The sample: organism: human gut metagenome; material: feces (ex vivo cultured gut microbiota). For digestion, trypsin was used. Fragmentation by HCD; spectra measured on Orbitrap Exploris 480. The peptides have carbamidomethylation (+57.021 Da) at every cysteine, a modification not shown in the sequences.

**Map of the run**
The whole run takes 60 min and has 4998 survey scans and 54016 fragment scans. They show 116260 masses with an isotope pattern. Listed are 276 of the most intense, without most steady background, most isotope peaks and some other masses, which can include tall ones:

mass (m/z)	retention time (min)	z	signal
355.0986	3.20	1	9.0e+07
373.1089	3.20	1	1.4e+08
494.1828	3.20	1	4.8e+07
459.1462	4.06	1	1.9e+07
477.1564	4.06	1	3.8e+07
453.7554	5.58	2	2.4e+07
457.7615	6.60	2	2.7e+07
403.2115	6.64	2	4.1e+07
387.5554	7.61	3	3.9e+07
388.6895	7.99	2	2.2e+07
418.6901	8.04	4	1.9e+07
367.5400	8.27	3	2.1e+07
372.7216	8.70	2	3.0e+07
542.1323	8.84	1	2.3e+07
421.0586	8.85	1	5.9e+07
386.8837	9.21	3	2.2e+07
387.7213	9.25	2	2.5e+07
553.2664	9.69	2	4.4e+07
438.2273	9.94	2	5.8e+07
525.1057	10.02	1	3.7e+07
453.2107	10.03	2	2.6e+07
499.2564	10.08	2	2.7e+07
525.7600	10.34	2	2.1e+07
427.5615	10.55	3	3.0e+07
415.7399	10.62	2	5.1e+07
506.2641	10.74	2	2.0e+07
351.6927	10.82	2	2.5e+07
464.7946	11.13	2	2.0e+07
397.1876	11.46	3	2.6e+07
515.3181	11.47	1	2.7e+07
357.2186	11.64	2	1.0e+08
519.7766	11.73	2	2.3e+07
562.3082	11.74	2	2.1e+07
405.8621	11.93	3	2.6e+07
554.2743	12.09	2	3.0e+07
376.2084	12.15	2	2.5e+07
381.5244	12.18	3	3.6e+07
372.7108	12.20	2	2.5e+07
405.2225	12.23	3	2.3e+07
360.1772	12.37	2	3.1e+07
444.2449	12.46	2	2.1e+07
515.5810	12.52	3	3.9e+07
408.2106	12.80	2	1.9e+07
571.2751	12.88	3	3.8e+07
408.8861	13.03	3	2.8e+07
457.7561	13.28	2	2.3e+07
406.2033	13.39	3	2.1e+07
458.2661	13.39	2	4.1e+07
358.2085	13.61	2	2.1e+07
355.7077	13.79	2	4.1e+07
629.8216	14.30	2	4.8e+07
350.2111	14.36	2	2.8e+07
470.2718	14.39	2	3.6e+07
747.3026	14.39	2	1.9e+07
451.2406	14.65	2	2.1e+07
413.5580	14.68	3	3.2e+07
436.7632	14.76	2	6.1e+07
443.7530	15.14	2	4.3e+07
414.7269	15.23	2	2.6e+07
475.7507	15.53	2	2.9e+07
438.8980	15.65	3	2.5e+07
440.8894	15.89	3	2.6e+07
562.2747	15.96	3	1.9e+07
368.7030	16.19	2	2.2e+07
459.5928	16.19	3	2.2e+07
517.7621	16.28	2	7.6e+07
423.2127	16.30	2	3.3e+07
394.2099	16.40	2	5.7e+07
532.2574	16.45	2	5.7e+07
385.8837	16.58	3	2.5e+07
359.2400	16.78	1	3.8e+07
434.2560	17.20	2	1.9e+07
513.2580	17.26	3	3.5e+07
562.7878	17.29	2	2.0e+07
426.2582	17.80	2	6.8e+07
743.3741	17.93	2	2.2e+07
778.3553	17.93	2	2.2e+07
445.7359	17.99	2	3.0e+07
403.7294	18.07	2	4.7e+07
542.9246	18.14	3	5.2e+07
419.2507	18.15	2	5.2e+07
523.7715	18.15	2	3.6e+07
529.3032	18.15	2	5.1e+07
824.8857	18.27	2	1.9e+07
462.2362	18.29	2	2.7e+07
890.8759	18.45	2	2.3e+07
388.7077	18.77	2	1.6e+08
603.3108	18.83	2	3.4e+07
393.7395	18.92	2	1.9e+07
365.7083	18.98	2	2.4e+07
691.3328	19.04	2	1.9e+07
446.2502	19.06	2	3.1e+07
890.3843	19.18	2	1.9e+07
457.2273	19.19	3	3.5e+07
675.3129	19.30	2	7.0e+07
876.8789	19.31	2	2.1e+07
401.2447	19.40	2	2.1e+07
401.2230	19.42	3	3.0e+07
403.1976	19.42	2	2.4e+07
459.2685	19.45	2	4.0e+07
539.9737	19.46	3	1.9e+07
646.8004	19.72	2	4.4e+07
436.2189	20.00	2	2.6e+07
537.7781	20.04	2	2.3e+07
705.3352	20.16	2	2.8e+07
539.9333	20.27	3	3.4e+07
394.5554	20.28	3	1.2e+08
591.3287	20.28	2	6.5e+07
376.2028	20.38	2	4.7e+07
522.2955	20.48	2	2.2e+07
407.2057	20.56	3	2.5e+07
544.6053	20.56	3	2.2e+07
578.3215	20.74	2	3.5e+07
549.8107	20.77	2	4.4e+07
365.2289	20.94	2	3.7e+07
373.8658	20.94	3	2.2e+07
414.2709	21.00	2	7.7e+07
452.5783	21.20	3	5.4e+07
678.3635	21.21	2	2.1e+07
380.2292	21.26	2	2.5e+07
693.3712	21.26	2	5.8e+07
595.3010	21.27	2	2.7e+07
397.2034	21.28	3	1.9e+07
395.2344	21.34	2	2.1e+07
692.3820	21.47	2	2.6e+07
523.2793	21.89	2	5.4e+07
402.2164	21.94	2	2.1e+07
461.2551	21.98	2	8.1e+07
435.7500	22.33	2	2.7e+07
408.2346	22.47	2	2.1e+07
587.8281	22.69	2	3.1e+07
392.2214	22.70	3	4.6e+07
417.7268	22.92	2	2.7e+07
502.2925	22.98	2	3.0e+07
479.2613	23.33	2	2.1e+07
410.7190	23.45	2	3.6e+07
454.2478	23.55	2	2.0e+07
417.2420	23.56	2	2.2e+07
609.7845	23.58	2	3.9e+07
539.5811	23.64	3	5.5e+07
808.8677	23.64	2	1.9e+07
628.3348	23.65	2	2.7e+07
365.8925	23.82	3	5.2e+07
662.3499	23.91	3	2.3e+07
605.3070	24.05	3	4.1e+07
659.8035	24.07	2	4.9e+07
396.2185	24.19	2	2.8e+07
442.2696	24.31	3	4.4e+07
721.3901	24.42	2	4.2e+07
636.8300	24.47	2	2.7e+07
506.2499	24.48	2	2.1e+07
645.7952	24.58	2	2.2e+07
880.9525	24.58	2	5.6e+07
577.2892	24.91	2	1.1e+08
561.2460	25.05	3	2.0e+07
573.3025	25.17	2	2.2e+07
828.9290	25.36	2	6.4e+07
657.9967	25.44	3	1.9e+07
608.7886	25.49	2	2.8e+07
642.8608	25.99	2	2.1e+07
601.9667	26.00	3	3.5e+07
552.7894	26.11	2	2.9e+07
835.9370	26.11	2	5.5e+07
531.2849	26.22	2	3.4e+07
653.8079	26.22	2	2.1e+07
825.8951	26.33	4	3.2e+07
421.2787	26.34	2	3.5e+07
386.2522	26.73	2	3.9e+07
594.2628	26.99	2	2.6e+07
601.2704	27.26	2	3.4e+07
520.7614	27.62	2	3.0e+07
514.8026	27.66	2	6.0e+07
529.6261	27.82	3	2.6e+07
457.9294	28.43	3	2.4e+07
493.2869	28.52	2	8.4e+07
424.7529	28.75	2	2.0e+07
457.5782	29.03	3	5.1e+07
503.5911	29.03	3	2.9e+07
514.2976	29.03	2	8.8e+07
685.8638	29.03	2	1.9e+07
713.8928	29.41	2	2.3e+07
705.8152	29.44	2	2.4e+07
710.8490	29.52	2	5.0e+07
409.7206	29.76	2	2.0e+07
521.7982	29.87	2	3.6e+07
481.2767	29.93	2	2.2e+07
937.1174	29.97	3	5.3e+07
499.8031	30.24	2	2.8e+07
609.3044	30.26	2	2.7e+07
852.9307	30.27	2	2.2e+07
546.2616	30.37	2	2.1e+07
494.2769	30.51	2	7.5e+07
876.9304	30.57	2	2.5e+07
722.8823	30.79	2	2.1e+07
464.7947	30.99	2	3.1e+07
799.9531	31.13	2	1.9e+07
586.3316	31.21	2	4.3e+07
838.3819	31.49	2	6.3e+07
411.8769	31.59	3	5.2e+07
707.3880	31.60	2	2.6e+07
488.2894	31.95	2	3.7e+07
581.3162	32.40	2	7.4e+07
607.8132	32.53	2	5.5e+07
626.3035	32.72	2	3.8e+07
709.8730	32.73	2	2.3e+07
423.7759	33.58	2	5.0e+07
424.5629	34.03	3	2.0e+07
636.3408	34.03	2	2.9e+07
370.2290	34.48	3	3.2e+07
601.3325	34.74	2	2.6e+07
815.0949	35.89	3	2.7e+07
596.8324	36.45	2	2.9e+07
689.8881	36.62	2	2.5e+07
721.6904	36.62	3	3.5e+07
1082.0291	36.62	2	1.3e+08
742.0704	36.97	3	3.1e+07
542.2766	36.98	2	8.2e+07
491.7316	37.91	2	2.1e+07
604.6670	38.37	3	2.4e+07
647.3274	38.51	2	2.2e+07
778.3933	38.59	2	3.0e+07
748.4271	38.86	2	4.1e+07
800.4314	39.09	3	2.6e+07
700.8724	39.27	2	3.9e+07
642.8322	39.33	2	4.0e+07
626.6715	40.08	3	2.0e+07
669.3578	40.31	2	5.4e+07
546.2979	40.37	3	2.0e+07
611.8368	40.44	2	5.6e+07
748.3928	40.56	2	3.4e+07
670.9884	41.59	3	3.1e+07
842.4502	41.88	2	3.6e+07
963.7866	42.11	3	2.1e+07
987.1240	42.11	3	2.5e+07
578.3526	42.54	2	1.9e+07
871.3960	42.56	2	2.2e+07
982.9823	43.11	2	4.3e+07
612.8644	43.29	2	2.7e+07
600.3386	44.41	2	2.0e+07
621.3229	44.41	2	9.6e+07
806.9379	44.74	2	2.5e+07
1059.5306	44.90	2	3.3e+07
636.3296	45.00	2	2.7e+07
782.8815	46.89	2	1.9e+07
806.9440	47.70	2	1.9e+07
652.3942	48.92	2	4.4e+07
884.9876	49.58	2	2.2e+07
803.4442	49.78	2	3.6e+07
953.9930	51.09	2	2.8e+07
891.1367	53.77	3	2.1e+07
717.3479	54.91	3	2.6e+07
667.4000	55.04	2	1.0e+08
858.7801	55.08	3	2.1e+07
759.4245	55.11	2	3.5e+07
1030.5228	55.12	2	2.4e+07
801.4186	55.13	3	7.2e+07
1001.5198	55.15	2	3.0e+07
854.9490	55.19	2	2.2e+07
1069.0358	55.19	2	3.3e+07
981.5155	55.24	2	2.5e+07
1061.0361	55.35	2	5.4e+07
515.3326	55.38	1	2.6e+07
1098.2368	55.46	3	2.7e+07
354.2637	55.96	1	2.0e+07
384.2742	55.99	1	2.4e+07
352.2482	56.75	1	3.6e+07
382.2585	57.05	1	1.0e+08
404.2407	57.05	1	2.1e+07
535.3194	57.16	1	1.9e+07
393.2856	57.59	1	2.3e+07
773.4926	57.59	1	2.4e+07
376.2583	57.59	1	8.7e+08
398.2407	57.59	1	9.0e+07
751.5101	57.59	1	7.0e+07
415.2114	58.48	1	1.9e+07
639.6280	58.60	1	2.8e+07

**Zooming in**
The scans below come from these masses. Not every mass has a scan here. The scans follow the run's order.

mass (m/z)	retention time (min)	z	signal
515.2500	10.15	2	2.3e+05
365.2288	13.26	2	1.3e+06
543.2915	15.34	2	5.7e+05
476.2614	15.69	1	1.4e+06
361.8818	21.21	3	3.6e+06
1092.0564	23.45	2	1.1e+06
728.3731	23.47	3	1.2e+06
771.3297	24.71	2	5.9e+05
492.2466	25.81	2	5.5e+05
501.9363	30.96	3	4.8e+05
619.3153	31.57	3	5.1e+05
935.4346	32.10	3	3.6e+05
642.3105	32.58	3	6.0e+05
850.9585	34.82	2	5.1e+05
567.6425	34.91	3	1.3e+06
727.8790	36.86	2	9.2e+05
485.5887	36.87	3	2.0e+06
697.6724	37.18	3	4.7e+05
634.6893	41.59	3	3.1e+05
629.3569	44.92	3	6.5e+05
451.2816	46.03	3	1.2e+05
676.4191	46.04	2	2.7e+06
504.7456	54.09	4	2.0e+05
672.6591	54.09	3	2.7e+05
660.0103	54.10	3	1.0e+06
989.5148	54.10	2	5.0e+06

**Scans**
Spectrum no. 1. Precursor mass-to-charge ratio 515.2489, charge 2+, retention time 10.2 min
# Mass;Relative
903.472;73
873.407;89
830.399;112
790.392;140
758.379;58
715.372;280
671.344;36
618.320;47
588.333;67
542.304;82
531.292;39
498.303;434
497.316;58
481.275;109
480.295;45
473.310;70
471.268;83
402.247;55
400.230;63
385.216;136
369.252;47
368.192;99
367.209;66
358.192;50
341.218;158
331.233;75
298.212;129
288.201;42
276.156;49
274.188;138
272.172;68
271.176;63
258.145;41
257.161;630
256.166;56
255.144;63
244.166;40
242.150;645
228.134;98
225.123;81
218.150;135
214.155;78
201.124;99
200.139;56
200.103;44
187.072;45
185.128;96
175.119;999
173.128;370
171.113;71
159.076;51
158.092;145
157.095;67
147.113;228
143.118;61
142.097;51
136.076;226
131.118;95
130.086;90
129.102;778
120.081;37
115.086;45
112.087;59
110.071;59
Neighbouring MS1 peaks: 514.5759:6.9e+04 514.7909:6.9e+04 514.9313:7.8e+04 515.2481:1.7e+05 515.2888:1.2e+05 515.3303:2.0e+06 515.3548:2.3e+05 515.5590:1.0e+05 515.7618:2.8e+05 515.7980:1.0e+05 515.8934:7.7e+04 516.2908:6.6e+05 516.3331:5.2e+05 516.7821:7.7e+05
Proposed peptide: GVDSEAAGAPR - 0.99
Fragment matches: {"y1": 175.119, "y2": 272.172, "y4": 400.230, "y5": 471.268, "y6": 542.304, "y7": 671.344, "y8": 758.379, "y9": 873.407, "b2": 157.095, "y1-NH3": 158.092, "y2-NH3": 255.144, "a2": 129.102, "internal AAG": 200.103, "immonium R-NH3": 112.087}

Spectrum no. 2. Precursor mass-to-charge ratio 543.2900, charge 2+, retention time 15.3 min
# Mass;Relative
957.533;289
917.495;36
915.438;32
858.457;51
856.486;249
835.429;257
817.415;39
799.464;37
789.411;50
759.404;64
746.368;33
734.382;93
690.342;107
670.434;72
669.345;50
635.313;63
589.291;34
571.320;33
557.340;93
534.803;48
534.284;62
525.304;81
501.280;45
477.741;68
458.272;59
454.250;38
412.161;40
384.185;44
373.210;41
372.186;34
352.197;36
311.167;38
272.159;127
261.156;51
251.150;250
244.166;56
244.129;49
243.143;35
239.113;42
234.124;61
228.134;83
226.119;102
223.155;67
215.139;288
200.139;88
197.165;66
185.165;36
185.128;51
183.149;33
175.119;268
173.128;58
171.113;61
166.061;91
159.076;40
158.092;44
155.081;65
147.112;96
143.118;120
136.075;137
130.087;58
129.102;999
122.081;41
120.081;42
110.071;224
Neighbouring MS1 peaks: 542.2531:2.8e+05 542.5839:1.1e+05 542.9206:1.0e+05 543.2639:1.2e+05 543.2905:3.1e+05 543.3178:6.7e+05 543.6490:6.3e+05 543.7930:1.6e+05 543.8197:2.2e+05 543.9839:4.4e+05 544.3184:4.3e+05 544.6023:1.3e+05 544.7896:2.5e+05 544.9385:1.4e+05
Proposed peptide: LHTVYAPER - 0.75
Fragment matches: {"y1": 175.119, "y5": 635.313, "y6": 734.382, "y7": 835.429, "b2": 251.150, "b3": 352.197, "y1-NH3": 158.092, "y3-NH3": 384.185, "y7-H2O": 817.415, "y8-H2O++": 477.741, "a2": 223.155, "p-H2O++": 534.284, "immonium H": 110.071, "immonium Y": 136.075}
Looks chimeric with: KTGEIVSPVR, 2+, precursor 543.32. Ions: y4 458.272, y5 557.340, y7 799.464, y8 856.486, y9 957.533

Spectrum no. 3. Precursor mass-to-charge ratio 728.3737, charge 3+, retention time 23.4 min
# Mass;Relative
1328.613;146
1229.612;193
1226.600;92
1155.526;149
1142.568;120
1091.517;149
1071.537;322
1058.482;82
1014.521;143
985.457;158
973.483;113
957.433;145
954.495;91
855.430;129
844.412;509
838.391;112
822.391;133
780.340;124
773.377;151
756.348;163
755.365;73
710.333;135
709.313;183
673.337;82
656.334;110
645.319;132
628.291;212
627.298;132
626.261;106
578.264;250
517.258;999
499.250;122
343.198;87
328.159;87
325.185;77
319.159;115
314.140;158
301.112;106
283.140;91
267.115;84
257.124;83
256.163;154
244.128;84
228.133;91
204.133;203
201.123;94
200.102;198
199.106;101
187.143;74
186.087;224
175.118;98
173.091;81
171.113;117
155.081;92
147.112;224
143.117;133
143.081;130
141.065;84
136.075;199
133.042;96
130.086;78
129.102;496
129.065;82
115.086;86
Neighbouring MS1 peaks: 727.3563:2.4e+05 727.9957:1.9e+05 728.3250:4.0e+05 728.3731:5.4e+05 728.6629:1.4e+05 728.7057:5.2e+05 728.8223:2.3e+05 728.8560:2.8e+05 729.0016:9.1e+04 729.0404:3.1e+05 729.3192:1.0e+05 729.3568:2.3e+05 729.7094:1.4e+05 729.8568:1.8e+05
Proposed peptide: AAISAQNAQVSAGGIAQQPTDGK - 0.99
Fragment matches: {"y1": 147.112, "y2": 204.133, "y3": 319.159, "y5": 517.258, "y6": 645.319, "y7": 773.377, "y8": 844.412, "y10": 1014.521, "y11": 1071.537, "y12": 1142.568, "y13": 1229.612, "b2": 143.081, "b3": 256.163, "b4": 343.198, "b7": 656.334, "b9": 855.430, "b10": 954.495, "b14": 1226.600, "y1-H2O": 129.102, "y1-NH3": 130.086, "y5-H2O": 499.250, "y6-H2O": 627.298, "y6-NH3": 628.291, "y7-H2O": 755.365, "y7-NH3": 756.348, "b4-H2O": 325.185, "b9-NH3": 838.391, "a2": 115.086, "internal AG": 129.065, "internal GI-CO": 143.117, "internal GI": 171.113, "internal NA": 186.087, "internal PT": 199.106, "internal AQ": 200.102, "internal IS": 201.123, "internal QV": 228.133, "internal QQ": 257.124, "internal AQQ": 328.159}

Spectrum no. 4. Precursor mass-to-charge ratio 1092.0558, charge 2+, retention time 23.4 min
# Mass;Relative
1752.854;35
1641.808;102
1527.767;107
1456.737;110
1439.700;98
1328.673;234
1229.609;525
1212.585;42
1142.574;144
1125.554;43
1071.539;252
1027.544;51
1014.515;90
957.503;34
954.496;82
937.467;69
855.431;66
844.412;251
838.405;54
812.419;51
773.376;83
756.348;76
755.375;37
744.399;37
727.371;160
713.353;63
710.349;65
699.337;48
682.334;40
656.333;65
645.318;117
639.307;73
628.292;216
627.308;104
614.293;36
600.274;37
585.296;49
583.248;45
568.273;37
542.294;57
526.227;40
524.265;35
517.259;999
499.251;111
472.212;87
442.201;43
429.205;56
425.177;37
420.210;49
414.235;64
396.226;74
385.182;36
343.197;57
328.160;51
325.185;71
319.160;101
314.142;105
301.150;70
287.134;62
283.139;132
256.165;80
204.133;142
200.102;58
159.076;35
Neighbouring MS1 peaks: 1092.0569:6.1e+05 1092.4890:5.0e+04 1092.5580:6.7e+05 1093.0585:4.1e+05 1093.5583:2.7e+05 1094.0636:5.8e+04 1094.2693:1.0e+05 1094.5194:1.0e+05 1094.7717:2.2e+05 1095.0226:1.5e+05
The same neutral mass as scan 3, at another charge and at about the same time. Recurring here: scan 3's y5, y6, y7, y8, y10, y11, y12 and y13.
Proposed peptide: AAISAQNAQVSAGGIAQQPTDGK - 0.99
Fragment matches: {"y2": 204.133, "y3": 319.160, "y4": 420.210, "y5": 517.259, "y6": 645.318, "y7": 773.376, "y8": 844.412, "y9": 957.503, "y10": 1014.515, "y11": 1071.539, "y12": 1142.574, "y13": 1229.609, "y14": 1328.673, "y15": 1456.737, "y16": 1527.767, "y17": 1641.808, "b3": 256.165, "b4": 343.197, "b5": 414.235, "b6": 542.294, "b7": 656.333, "b8": 727.371, "b9": 855.431, "b10": 954.496, "y3-H2O": 301.150, "y5-H2O": 499.251, "y6-H2O": 627.308, "y6-NH3": 628.292, "y7-NH3": 756.348, "y12-NH3": 1125.554, "y13-NH3": 1212.585, "y15-NH3": 1439.700, "y18-NH3": 1752.854, "b4-H2O": 325.185, "b5-H2O": 396.226, "b7-NH3": 639.307, "b8-NH3": 710.349, "b9-NH3": 838.405, "b10-NH3": 937.467, "internal SA": 159.076, "internal AQ": 200.102, "internal SAQ": 287.134, "internal AQN": 314.142, "internal AQQ": 328.160, "internal AQNA": 385.182, "internal QNAQ": 442.201}

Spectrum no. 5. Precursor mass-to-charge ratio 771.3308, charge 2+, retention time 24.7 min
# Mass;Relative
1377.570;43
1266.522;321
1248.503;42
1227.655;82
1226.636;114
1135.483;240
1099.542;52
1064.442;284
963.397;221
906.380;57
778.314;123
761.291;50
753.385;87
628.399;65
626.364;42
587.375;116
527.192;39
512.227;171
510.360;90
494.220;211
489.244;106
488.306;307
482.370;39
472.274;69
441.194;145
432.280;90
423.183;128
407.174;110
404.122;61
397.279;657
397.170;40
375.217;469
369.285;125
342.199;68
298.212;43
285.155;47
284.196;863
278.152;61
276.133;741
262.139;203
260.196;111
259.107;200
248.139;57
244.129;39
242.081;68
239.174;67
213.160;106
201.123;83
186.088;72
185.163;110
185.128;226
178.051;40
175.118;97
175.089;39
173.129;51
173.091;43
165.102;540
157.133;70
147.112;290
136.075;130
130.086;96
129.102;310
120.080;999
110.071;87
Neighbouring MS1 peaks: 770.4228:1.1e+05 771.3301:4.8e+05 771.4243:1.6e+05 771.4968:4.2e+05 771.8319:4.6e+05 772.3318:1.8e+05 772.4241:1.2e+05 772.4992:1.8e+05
Proposed peptide: FQMATGQCENPMK - 0.99
Fragment matches: {"y1": 147.112, "y2": 278.152, "y4": 489.244, "y6": 778.314, "y7": 906.380, "y8": 963.397, "y9": 1064.442, "y10": 1135.483, "y11": 1266.522, "b2": 276.133, "b3": 407.174, "y1-H2O": 129.102, "y1-NH3": 130.086, "y6-NH3": 761.291, "y11-H2O": 1248.503, "y12-NH3": 1377.570, "b2-NH3": 259.107, "a2": 248.139, "internal CEN": 404.122, "immonium F": 120.080}

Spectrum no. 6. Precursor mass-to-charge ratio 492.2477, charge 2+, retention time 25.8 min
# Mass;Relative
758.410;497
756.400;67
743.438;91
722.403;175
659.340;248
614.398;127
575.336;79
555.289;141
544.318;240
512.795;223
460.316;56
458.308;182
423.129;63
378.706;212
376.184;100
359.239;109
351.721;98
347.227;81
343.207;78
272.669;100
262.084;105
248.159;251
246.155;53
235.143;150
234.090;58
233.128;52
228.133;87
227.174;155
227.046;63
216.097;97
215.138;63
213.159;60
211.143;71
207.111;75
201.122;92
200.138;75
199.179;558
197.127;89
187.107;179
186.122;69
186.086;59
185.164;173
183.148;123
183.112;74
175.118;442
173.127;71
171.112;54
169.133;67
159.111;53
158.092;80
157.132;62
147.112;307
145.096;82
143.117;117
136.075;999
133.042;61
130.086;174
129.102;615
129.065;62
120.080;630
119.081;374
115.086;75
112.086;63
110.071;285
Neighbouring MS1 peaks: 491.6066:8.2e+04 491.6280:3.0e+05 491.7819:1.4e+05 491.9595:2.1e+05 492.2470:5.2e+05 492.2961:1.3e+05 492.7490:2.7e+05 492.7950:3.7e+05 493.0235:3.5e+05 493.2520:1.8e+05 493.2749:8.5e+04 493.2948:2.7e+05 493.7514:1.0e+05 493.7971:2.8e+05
Proposed peptide: TCFDIVTK - 0.99
Fragment matches: {"y1": 147.112, "y2": 248.159, "y3": 347.227, "y5": 575.336, "y6": 722.403, "b2": 262.084, "y1-H2O": 129.102, "y1-NH3": 130.086, "a2": 234.090, "immonium F": 120.080, "immonium C(cam)": 133.042}

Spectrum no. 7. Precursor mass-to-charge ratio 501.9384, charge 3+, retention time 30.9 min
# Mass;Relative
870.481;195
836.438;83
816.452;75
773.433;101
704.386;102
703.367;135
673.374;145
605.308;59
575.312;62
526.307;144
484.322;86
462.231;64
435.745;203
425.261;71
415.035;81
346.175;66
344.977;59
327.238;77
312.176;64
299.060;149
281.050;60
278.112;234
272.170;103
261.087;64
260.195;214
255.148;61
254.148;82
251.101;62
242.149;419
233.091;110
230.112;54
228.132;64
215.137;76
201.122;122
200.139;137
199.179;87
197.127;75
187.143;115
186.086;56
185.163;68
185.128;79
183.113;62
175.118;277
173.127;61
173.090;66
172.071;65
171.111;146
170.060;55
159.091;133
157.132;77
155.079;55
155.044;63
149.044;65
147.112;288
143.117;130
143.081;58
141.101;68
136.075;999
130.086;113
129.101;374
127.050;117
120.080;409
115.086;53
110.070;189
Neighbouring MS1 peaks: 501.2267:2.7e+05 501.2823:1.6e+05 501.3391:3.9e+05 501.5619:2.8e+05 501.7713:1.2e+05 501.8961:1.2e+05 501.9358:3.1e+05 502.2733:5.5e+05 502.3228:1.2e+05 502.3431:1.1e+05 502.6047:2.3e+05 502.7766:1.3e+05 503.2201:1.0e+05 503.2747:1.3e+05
Proposed peptide: YNIAATPGTLHAFK - 0.90
Fragment matches: {"y1": 147.112, "y3++": 183.113, "y7": 773.433, "y8": 870.481, "y8++": 435.745, "b2": 278.112, "b4": 462.231, "y1-H2O": 129.101, "y1-NH3": 130.086, "b2-NH3": 261.087, "immonium H": 110.070, "immonium F": 120.080, "immonium Y": 136.075}

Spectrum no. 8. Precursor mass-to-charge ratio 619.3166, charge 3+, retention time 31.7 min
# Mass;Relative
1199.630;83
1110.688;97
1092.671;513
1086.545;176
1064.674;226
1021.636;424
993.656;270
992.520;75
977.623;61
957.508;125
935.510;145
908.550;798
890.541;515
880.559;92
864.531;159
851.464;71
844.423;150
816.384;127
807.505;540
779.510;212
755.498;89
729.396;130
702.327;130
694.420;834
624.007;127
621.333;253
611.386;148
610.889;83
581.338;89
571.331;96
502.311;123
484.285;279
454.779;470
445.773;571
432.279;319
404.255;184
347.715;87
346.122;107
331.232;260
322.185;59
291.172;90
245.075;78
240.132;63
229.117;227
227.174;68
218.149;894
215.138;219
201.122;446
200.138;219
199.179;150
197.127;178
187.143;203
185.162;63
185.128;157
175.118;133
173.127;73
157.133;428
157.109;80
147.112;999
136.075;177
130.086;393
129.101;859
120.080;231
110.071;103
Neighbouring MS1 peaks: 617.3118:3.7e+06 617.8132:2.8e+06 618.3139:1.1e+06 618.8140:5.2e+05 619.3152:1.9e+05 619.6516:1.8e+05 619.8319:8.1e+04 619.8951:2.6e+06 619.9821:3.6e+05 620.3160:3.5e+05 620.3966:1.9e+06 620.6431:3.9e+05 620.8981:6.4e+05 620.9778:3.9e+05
Proposed peptide: no reliable match
Some peaks fit a peptide that may have been co-isolated: RVVEPLITLAK, 2+, precursor 619.90. Ions: y1 147.112, y2 218.149, y3 331.232, y4 432.279, b4 484.285, b5 581.338, b6 694.420, y7 755.498, b7 807.505, b8 908.550, b9 1021.636, b10 1092.671

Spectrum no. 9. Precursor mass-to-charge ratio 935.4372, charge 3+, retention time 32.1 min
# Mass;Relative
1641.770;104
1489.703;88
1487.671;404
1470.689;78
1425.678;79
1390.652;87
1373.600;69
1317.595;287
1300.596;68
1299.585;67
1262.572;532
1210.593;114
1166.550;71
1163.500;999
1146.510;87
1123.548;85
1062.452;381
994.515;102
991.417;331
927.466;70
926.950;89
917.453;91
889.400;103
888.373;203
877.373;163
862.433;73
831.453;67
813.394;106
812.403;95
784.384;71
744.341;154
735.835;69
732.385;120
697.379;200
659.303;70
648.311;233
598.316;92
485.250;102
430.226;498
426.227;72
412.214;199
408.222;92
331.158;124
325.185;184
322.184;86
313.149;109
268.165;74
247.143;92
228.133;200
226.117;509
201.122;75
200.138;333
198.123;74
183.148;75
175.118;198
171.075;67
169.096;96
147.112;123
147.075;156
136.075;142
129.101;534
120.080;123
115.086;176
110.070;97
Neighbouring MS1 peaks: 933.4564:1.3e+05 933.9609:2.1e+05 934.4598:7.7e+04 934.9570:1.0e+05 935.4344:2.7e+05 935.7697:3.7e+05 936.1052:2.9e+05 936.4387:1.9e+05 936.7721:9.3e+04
Proposed peptide: DSKVPAVGTSCTNPQVTANNDYYFR - 0.99
Fragment matches: {"y1": 175.118, "y2": 322.184, "y3": 485.250, "y4": 648.311, "y6": 877.373, "y7": 991.417, "y8": 1062.452, "y9": 1163.500, "y10": 1262.572, "y12": 1487.671, "y12++": 744.341, "b3": 331.158, "b4": 430.226, "b6": 598.316, "b7": 697.379, "b13": 1317.595, "b13++": 659.303, "b16": 1641.770, "y11-NH3": 1373.600, "y12-NH3++": 735.835, "b3-H2O": 313.149, "b4-H2O": 412.214, "b13-H2O": 1299.585, "internal PA": 169.096, "internal PQ-CO": 198.123, "internal QV-CO": 200.138, "internal VT": 201.122, "internal PQ": 226.117, "internal QV": 228.133, "internal VPA": 268.165, "internal PQV": 325.185, "internal PQVT": 426.227, "immonium F": 120.080, "immonium Y": 136.075, "b13-H2O iso1": 1300.596}

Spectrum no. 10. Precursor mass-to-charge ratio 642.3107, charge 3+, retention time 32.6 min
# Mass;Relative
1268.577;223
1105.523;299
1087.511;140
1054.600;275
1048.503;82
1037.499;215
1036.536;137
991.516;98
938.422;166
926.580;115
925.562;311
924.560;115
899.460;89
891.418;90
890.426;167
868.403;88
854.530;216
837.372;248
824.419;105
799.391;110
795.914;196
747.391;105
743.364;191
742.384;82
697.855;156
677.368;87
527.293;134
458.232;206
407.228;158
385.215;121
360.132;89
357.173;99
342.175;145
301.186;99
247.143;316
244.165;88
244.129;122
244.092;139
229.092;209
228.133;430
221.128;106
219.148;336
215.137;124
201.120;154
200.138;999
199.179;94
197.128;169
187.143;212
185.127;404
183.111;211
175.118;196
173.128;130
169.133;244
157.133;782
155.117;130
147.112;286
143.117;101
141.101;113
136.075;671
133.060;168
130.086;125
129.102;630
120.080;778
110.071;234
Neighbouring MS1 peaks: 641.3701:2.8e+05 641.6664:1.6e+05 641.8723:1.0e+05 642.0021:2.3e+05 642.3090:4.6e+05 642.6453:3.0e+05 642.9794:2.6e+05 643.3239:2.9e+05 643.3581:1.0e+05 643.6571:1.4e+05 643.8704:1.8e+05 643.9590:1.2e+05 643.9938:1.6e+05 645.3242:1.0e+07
Proposed peptide: AIINNMYGGTFTDAAHTK - 0.99
Fragment matches: {"y1": 147.112, "y3": 385.215, "y5": 527.293, "y7": 743.364, "y8": 890.426, "y10": 1048.503, "y11": 1105.523, "y12": 1268.577, "b2": 185.127, "y1-H2O": 129.102, "y1-NH3": 130.086, "y11-H2O": 1087.511, "a2": 157.133, "internal INN": 342.175, "internal NNM": 360.132, "immonium H": 110.071, "immonium F": 120.080, "immonium Y": 136.075}

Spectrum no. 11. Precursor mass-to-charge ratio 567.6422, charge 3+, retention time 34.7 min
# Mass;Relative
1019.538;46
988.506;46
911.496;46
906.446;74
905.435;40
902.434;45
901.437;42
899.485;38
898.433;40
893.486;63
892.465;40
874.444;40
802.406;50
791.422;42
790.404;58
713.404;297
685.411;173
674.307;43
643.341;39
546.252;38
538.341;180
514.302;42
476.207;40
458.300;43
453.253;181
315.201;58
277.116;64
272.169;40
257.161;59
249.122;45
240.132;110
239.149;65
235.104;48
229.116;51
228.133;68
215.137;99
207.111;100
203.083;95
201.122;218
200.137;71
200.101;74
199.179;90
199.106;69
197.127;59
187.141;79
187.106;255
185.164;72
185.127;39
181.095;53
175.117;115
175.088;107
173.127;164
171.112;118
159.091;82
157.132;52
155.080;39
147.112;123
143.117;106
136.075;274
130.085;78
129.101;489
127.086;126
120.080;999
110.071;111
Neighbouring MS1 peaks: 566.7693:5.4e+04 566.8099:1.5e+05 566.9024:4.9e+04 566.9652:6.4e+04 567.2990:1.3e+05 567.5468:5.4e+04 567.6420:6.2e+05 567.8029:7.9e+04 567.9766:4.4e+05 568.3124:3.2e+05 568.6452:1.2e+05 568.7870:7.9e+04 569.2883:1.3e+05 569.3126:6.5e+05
Proposed peptide: RPAQLFPTFEAQKPA - 0.99
Fragment matches: {"y2": 187.106, "y3": 315.201, "y6": 643.341, "y7": 790.404, "y9": 988.506, "b4": 453.253, "b6": 713.404, "b8": 911.496, "b8-H2O": 893.486, "a6": 685.411, "internal PTFEA": 546.252, "internal PTFEAQ": 674.307, "immonium F": 120.080}

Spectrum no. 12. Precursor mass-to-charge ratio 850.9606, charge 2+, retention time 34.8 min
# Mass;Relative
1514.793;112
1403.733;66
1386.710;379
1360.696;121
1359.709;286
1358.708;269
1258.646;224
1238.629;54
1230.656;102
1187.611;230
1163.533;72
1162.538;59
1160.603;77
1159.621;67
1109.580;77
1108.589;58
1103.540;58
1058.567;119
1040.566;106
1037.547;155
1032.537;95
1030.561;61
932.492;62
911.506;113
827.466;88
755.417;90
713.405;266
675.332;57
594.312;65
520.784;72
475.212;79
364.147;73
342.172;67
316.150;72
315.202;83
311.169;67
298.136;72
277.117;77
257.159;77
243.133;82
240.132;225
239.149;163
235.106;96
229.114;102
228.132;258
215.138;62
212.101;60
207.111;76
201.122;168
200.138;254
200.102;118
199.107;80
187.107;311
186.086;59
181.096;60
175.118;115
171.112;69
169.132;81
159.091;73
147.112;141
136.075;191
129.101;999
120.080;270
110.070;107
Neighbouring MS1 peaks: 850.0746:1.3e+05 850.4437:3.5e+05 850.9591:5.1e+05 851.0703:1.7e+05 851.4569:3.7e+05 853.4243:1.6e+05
The same neutral mass as scan 11, in a different charge state and at about the same time. The peaks in common include scan 11's b6, b8, y2 and y3.
Proposed peptide: RPAQLFPTFEAQKPA - 0.99
Fragment matches: {"y2": 187.107, "y3": 315.202, "b6": 713.405, "b8": 911.506, "b9": 1058.567, "b10": 1187.611, "b10++": 594.312, "b11": 1258.646, "b12": 1386.710, "b13": 1514.793, "y11-H2O": 1230.656, "y12-H2O": 1358.708, "b9-H2O": 1040.566, "b9-H2O++": 520.784, "a10": 1159.621, "internal PTFE": 475.212, "immonium F": 120.080, "y12-H2O iso1": 1359.709}

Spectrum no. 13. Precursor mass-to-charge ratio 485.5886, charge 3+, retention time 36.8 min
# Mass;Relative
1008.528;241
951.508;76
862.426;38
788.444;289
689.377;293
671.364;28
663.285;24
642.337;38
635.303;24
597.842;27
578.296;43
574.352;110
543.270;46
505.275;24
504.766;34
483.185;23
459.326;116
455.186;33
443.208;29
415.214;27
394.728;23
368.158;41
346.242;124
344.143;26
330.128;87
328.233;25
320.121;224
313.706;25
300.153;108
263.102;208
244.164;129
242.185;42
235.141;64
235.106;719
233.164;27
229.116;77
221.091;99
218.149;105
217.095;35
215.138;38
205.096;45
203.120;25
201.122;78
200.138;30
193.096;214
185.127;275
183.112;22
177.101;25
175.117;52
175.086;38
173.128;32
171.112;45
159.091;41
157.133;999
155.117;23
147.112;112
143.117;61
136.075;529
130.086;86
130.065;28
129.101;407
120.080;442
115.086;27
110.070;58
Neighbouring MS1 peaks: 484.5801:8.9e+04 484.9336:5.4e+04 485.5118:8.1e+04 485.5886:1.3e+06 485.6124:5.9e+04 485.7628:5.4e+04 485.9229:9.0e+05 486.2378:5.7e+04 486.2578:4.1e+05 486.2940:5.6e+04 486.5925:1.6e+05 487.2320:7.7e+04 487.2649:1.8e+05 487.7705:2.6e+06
Proposed peptide: ALDFGYVDDLKAK - 0.99
Fragment matches: {"y1": 147.112, "y2": 218.149, "y3": 346.242, "y4": 459.326, "y5": 574.352, "y6": 689.377, "y7": 788.444, "y7++": 394.728, "y8": 951.508, "y9": 1008.528, "y9++": 504.766, "y10++": 578.296, "b2": 185.127, "b3": 300.153, "y1-H2O": 129.101, "y1-NH3": 130.086, "y2-H2O": 200.138, "y2-NH3": 201.122, "y3-H2O": 328.233, "y6-H2O": 671.364, "a2": 157.133, "internal FG-CO": 177.101, "internal GY-CO": 193.096, "internal FG": 205.096, "internal GY": 221.091, "internal LD": 229.116, "internal DF-CO": 235.106, "internal LK": 242.185, "internal DF": 263.102, "internal DFG": 320.121, "internal VDD": 330.128, "internal DDL": 344.143, "internal FGY": 368.158, "internal VDDL": 443.208, "internal DFGY": 483.185, "immonium F": 120.080, "immonium Y": 136.075}

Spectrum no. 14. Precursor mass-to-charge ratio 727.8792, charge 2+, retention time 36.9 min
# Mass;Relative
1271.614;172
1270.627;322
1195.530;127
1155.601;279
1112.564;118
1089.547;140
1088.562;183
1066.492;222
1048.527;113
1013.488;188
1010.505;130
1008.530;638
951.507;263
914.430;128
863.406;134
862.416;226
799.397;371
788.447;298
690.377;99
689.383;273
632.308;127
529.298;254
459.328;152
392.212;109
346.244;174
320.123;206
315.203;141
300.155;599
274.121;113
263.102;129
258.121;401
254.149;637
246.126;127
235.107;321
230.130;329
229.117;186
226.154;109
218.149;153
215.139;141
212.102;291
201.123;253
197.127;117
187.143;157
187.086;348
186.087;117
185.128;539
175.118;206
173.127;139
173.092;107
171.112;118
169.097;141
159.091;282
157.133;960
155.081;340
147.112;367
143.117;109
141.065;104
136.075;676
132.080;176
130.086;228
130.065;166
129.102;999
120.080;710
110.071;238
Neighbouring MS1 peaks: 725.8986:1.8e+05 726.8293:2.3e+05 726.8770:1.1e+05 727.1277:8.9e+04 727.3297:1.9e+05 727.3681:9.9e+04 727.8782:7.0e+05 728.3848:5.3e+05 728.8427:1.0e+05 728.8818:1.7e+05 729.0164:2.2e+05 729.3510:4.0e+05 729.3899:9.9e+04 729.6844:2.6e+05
The same neutral mass as scan 13, at another charge and at about the same time. The peaks in common include scan 13's y1, y2, y3, y4, y6, y7, y8 and y9.
Proposed peptide: ALDFGYVDDLKAK - 0.99
Fragment matches: {"y1": 147.112, "y2": 218.149, "y3": 346.244, "y4": 459.328, "y6": 689.383, "y7": 788.447, "y8": 951.507, "y9": 1008.530, "y10": 1155.601, "y11": 1270.627, "b2": 185.128, "b3": 300.155, "y1-H2O": 129.102, "y1-NH3": 130.086, "y2-NH3": 201.123, "a2": 157.133, "internal LD": 229.117, "internal DF-CO": 235.107, "internal DF": 263.102, "internal DFG": 320.123, "immonium F": 120.080, "immonium Y": 136.075}

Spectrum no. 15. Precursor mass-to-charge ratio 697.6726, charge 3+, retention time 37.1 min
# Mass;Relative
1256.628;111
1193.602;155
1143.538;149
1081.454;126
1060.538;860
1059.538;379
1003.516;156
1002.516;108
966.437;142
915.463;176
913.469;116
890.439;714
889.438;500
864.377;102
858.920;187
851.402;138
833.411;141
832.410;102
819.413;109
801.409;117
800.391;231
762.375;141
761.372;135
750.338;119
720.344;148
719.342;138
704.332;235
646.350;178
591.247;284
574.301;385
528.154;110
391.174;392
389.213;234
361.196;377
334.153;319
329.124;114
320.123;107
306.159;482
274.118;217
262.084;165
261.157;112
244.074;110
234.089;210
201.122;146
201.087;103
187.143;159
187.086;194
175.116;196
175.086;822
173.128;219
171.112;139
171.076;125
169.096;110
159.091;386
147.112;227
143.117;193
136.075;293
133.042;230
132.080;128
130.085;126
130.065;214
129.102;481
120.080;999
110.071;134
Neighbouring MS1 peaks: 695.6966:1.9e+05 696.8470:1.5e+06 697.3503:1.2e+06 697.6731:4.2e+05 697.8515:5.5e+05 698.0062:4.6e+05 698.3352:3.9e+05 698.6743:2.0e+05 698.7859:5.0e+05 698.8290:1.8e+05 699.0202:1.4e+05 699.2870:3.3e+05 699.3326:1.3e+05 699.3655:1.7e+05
Proposed peptide: CTLCIDRLEEGGIPACVK - 0.60
Fragment matches: {"y1": 147.112, "y5": 574.301, "y15++": 858.920, "y16++": 915.463, "b2": 262.084, "y1-H2O": 129.102, "y1-NH3": 130.085, "b2-H2O": 244.074, "a1": 133.042, "a2": 234.089}
Looks chimeric with: FWGLGADGTVGANK, 2+, precursor 696.85. Ions: b2 334.153, y4 389.213, b3 391.174, y7 646.350, y8 761.372, y9 832.410, y10 889.438, y11 1002.516, y12 1059.538

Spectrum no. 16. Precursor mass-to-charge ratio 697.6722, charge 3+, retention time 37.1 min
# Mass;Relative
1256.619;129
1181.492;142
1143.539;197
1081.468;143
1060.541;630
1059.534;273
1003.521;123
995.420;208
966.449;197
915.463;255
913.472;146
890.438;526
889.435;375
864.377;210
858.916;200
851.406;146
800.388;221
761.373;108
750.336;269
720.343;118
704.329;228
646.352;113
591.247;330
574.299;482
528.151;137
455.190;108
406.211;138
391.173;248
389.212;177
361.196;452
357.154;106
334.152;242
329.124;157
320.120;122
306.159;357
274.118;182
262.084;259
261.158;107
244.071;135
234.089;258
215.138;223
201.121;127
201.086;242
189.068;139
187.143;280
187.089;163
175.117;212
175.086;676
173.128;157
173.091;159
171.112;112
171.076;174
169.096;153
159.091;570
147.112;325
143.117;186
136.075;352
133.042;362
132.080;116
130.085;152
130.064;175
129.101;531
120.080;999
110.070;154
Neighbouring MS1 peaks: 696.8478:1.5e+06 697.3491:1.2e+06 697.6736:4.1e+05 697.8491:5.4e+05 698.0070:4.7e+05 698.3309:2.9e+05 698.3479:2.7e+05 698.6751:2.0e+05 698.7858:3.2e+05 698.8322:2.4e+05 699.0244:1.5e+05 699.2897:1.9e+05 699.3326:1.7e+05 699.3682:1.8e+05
Proposed peptide: CTLCIDRLEEGGIPACVK - 0.90
Fragment matches: {"y1": 147.112, "y3": 406.211, "y5": 574.299, "y15++": 858.916, "y16++": 915.463, "b2": 262.084, "y1-H2O": 129.101, "y1-NH3": 130.085, "b2-H2O": 244.071, "b3-H2O": 357.154, "a1": 133.042, "a2": 234.089, "internal PAC": 329.124}
Looks chimeric with: FWGLGADGTVGANK, 2+, precursor 696.85. Ions: b2 334.152, y4 389.212, b3 391.173, y7 646.352, y8 761.373, y10 889.435, y12 1059.534

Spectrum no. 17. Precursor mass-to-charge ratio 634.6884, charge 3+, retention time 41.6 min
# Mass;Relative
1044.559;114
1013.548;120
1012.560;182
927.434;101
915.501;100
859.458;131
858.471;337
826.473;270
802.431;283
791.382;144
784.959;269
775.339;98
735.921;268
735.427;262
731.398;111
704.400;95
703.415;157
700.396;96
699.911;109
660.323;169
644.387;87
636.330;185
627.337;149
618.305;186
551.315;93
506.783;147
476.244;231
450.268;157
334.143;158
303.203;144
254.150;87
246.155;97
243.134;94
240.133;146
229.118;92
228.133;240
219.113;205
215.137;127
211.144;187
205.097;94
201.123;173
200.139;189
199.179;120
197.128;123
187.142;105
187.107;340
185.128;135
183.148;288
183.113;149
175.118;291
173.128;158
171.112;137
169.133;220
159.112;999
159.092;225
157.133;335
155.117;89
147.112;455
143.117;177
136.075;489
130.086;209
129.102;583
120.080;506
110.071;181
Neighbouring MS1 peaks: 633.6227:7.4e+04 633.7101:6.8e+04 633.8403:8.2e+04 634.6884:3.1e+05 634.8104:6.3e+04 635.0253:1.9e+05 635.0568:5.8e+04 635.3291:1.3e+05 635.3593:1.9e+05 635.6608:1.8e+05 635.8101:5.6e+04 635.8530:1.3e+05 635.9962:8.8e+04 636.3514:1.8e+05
Proposed peptide: SVM[Oxidation]VALREPSLGPVFGVK - 0.90
Fragment matches: {"y1": 147.112, "y3": 303.203, "y4": 450.268, "y7": 703.415, "y13++": 699.911, "y14++": 735.427, "y15++": 784.959, "y16++": 858.471, "b2": 187.107, "b3": 334.143, "y1-H2O": 129.102, "y1-NH3": 130.086, "y16-CH4SO++": 826.473, "a2": 159.112, "internal GPV": 254.150, "internal PSLGPV": 551.315, "immonium F": 120.080}

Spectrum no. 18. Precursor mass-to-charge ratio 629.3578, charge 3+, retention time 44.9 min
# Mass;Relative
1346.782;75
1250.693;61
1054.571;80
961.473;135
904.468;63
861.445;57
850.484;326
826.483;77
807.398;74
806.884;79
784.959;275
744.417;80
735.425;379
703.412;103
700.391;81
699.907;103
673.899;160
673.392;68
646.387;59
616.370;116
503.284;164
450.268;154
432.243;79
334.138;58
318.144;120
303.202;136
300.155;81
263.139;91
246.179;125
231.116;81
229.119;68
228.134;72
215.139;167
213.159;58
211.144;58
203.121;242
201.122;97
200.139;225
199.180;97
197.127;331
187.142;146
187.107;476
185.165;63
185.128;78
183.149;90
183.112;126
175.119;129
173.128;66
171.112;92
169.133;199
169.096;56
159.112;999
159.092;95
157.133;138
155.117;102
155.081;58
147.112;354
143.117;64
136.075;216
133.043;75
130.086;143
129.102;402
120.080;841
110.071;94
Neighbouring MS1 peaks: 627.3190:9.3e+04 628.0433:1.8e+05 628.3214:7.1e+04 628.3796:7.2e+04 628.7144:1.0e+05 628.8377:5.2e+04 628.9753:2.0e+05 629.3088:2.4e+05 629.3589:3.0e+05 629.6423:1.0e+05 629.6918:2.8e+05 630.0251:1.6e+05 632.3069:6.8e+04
Compared with scan 17, the neutral mass is about 15.99 Da lighter. The peaks in common include that scan's b2, y1, y3, y4, y7, y13++, y14++ and y15++. Shifted by that mass, divided by the ion's charge: scan 17's b3 to 318.144, y16++ to 850.484.
Proposed peptide: SVMVALREPSLGPVFGVK - 0.99
Fragment matches: {"y1": 147.112, "y2": 246.179, "y3": 303.202, "y4": 450.268, "y6": 646.387, "y7": 703.412, "y13++": 699.907, "y14++": 735.425, "y15++": 784.959, "y16++": 850.484, "b2": 187.107, "b3": 318.144, "y1-H2O": 129.102, "y1-NH3": 130.086, "b2-H2O": 169.096, "a2": 159.112, "internal VA-CO": 143.117, "internal GP": 155.081, "internal AL-CO": 157.133, "internal PV-CO": 169.133, "internal VA": 171.112, "internal SL-CO": 173.128, "internal SL-H2O": 183.112, "internal AL": 185.128, "internal PV": 197.127, "internal SL": 201.122, "internal VM-CO": 203.121, "internal VM": 231.116, "immonium F": 120.080}

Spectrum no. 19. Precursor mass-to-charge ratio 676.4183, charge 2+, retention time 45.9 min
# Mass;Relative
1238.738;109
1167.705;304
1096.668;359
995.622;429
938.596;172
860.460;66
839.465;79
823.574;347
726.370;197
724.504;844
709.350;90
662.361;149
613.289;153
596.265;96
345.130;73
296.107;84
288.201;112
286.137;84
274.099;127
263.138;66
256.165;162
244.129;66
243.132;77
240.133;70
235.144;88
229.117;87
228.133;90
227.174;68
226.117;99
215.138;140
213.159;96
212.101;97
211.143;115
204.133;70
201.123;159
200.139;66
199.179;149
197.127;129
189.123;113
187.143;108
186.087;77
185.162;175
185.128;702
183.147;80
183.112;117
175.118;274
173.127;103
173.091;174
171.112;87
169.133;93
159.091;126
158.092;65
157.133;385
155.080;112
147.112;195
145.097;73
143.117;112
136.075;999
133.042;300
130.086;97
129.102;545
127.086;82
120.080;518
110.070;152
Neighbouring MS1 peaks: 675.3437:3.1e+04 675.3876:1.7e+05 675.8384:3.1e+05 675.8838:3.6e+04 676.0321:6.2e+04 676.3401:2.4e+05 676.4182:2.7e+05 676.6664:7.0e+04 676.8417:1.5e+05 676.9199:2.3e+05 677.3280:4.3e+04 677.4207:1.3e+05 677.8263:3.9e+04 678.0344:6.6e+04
Proposed peptide: IAATGDVPLLIIR - 0.99
Fragment matches: {"y1": 175.118, "y2": 288.201, "y6": 724.504, "y7": 823.574, "y8": 938.596, "y9": 995.622, "y10": 1096.668, "y11": 1167.705, "y12": 1238.738, "b2": 185.128, "b3": 256.165, "y1-NH3": 158.092, "a2": 157.133, "internal AAT-H2O": 226.117, "internal AAT": 244.129}

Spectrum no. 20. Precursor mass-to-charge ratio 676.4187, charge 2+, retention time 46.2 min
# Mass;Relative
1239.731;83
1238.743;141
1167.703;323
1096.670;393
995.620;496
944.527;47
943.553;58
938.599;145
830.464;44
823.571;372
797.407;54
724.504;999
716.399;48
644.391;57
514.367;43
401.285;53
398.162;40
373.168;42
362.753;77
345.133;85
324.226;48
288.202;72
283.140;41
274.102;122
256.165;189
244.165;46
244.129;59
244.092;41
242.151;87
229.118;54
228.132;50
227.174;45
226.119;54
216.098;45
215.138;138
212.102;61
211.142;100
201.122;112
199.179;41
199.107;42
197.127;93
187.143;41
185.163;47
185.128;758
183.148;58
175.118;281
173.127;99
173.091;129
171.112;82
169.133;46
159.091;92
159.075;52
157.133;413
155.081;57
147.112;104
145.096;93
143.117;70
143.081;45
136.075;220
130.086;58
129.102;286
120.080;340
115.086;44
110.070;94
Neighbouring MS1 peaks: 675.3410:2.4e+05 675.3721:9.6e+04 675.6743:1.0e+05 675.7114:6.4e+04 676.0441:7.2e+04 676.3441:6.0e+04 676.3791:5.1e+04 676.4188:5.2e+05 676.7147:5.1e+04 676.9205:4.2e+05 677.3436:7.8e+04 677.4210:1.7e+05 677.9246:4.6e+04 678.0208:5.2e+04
Same precursor as scan 19 and at about the same time. The peaks in common include that scan's y2, y6, y7, y8, y9, y10, y11 and y12.
Proposed peptide: IAATGDVPLLIIR - 0.99
Fragment matches: {"y1": 175.118, "y2": 288.202, "y3": 401.285, "y4": 514.367, "y6": 724.504, "y6++": 362.753, "y7": 823.571, "y8": 938.599, "y9": 995.620, "y10": 1096.670, "y11": 1167.703, "y12": 1238.743, "b2": 185.128, "b3": 256.165, "a2": 157.133, "internal AA-CO": 115.086, "internal AA": 143.081, "internal AT-CO": 145.096, "internal AT-H2O": 155.081, "internal TG": 159.075, "internal VP-CO": 169.133, "internal AT": 173.091, "internal PL-CO": 183.148, "internal VP": 197.127, "internal LL-CO": 199.179, "internal PL": 211.142, "internal AAT-H2O": 226.119, "internal LL": 227.174, "internal AAT": 244.129, "internal TGD": 274.102, "internal PLL": 324.226, "internal TGDV": 373.168}

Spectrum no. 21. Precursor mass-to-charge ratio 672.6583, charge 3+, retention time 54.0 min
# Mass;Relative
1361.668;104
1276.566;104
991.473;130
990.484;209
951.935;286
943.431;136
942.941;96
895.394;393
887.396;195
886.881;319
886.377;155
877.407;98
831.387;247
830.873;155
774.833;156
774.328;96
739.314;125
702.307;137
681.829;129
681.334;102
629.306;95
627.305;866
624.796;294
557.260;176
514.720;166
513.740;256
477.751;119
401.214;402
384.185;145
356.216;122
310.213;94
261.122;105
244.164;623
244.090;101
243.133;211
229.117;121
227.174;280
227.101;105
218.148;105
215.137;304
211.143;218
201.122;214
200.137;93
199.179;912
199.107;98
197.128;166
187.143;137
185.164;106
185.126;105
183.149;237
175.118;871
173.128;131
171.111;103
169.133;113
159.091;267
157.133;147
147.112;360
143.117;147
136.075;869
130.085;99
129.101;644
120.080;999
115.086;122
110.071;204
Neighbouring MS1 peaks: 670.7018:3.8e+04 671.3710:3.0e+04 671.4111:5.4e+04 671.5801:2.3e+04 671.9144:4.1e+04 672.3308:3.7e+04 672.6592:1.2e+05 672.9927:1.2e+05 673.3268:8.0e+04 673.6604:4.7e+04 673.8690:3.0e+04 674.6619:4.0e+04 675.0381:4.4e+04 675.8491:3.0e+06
Proposed peptide: IIELAGYLDSYIPEPER with a calcium ion in place of two protons (+37.947 Da); the site is not settled - 0.90
Fragment matches: {"y1": 175.118, "y3": 401.214, "y5": 627.305, "y8": 990.484, "y13++": 774.328, "y14++": 830.873, "y15++": 895.394, "y16++": 951.935, "b2": 227.174, "b3": 356.216, "b11": 1276.566, "y3-NH3": 384.185, "y15-NH3++": 886.881, "y16-H2O++": 942.941, "y16-NH3++": 943.431, "a2": 199.179, "internal LA-CO": 157.133, "internal IP-CO": 183.149, "internal LA": 185.126, "internal PE-CO": 199.107, "internal IP": 211.143, "internal IE-CO": 215.137, "internal PE": 227.101, "internal IE": 243.133, "immonium Y": 136.075, "y13++ iso1": 774.833}

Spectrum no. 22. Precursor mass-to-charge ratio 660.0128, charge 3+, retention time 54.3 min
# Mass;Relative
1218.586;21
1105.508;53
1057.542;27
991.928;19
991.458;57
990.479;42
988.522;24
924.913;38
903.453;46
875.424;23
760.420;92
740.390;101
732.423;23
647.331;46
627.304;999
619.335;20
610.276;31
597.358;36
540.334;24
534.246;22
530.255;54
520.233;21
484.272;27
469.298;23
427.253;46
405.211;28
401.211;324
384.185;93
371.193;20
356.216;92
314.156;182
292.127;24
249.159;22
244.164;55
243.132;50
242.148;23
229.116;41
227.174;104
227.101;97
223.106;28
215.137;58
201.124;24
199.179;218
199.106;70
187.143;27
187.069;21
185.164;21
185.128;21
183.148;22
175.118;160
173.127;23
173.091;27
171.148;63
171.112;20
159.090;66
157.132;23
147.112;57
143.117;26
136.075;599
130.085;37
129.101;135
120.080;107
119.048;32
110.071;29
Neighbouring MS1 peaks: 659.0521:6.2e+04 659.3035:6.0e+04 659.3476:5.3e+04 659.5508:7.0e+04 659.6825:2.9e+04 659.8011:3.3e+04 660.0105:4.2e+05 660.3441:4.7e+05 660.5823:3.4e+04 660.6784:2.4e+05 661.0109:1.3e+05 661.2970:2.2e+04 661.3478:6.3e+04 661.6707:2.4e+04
Relative to scan 21, the neutral mass is about 37.94 Da lighter. Shared peaks include scan 21's b2, b3, y1, y3, y5 and y8.
Proposed peptide: IIELAGYLDSYIPEPER - 0.99
Fragment matches: {"y1": 175.118, "y3": 401.211, "y4": 530.255, "y5": 627.304, "y5++": 314.156, "y6": 740.390, "y7": 903.453, "y8": 990.479, "y9": 1105.508, "y10": 1218.586, "b2": 227.174, "b3": 356.216, "b4": 469.298, "b5": 540.334, "b6": 597.358, "b7": 760.420, "b9": 988.522, "y3-NH3": 384.185, "y5-NH3": 610.276, "b10-H2O": 1057.542, "a2": 199.179, "a7": 732.423, "internal LA-CO": 157.132, "internal LA": 185.128, "internal PE-CO": 199.106, "internal LD-CO": 201.124, "internal IE-CO": 215.137, "internal PE": 227.101, "internal LD": 229.116, "internal LAG": 242.148, "internal IE": 243.132, "internal AGY": 292.127, "internal ELAG": 371.193, "internal LAGY": 405.211, "internal IELA": 427.253, "immonium Y": 136.075}

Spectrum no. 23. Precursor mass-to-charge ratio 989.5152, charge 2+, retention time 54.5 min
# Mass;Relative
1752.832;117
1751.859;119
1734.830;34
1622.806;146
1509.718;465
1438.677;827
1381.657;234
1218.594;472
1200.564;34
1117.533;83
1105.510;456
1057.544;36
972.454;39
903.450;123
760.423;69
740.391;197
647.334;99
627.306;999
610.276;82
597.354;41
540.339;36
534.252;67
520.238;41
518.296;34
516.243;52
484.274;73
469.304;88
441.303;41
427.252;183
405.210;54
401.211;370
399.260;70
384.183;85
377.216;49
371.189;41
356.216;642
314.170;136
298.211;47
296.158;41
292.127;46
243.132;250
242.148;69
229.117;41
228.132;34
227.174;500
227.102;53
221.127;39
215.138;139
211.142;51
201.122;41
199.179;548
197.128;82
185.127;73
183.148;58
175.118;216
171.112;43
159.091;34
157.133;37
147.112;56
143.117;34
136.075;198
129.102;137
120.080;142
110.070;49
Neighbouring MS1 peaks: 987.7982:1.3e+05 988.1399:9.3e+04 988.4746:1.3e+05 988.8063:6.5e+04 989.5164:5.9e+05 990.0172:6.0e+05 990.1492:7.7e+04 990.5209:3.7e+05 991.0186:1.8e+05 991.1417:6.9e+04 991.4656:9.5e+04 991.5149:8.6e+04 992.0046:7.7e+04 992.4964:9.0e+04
The same neutral mass as scan 22, at another charge and at about the same time. Recurring here: scan 22's b7, y1, y3, y5, y6, y7, y9 and y10.
Proposed peptide: IIELAGYLDSYIPEPER - 0.99
Fragment matches: {"y1": 175.118, "y3": 401.211, "y5": 627.306, "y6": 740.391, "y7": 903.450, "y9": 1105.510, "y10": 1218.594, "y11": 1381.657, "y12": 1438.677, "y13": 1509.718, "y14": 1622.806, "b2": 227.174, "b3": 356.216, "b4": 469.304, "b5": 540.339, "b6": 597.354, "b7": 760.423, "y3-NH3": 384.183, "y5-NH3": 610.276, "y15-NH3": 1734.830, "b10-H2O": 1057.544, "a2": 199.179, "a4": 441.303, "internal LA-CO": 157.133, "internal IP-CO": 183.148, "internal LA": 185.127, "internal LD-CO": 201.122, "internal IP": 211.142, "internal IE-CO": 215.138, "internal PE": 227.102, "internal LD": 229.117, "internal LAG": 242.148, "internal IE": 243.132, "internal AGY": 292.127, "internal ELA-H2O": 296.158, "internal ELA": 314.170, "internal ELAG": 371.189, "internal LAGY": 405.210, "internal IELA": 427.252, "immonium Y": 136.075}

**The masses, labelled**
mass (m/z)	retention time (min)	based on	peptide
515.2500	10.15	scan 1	GVDSEAAGAPR
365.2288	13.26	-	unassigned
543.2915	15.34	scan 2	LHTVYAPER (uncertain)
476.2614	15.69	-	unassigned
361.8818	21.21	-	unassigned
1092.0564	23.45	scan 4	AAISAQNAQVSAGGIAQQPTDGK
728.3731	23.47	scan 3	AAISAQNAQVSAGGIAQQPTDGK
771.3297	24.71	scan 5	FQMATGQCENPMK
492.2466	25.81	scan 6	TCFDIVTK
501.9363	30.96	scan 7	YNIAATPGTLHAFK
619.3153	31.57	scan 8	unassigned
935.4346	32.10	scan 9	DSKVPAVGTSCTNPQVTANNDYYFR
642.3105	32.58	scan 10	AIINNMYGGTFTDAAHTK
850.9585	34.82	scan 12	RPAQLFPTFEAQKPA
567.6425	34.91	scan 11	RPAQLFPTFEAQKPA
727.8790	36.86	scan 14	ALDFGYVDDLKAK
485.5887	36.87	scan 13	ALDFGYVDDLKAK
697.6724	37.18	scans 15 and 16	CTLCIDRLEEGGIPACVK
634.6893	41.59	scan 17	SVM[Oxidation]VALREPSLGPVFGVK
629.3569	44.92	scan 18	SVMVALREPSLGPVFGVK
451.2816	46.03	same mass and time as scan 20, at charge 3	IAATGDVPLLIIR
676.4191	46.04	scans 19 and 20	IAATGDVPLLIIR
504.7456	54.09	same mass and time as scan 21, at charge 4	IIELAGYLDSYIPEPER plus a calcium ion in place of two protons (+37.947 Da), site not determined
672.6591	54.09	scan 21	IIELAGYLDSYIPEPER, carrying a calcium ion in place of two protons (+37.947 Da) at an undetermined site
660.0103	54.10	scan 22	IIELAGYLDSYIPEPER
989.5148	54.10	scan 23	IIELAGYLDSYIPEPER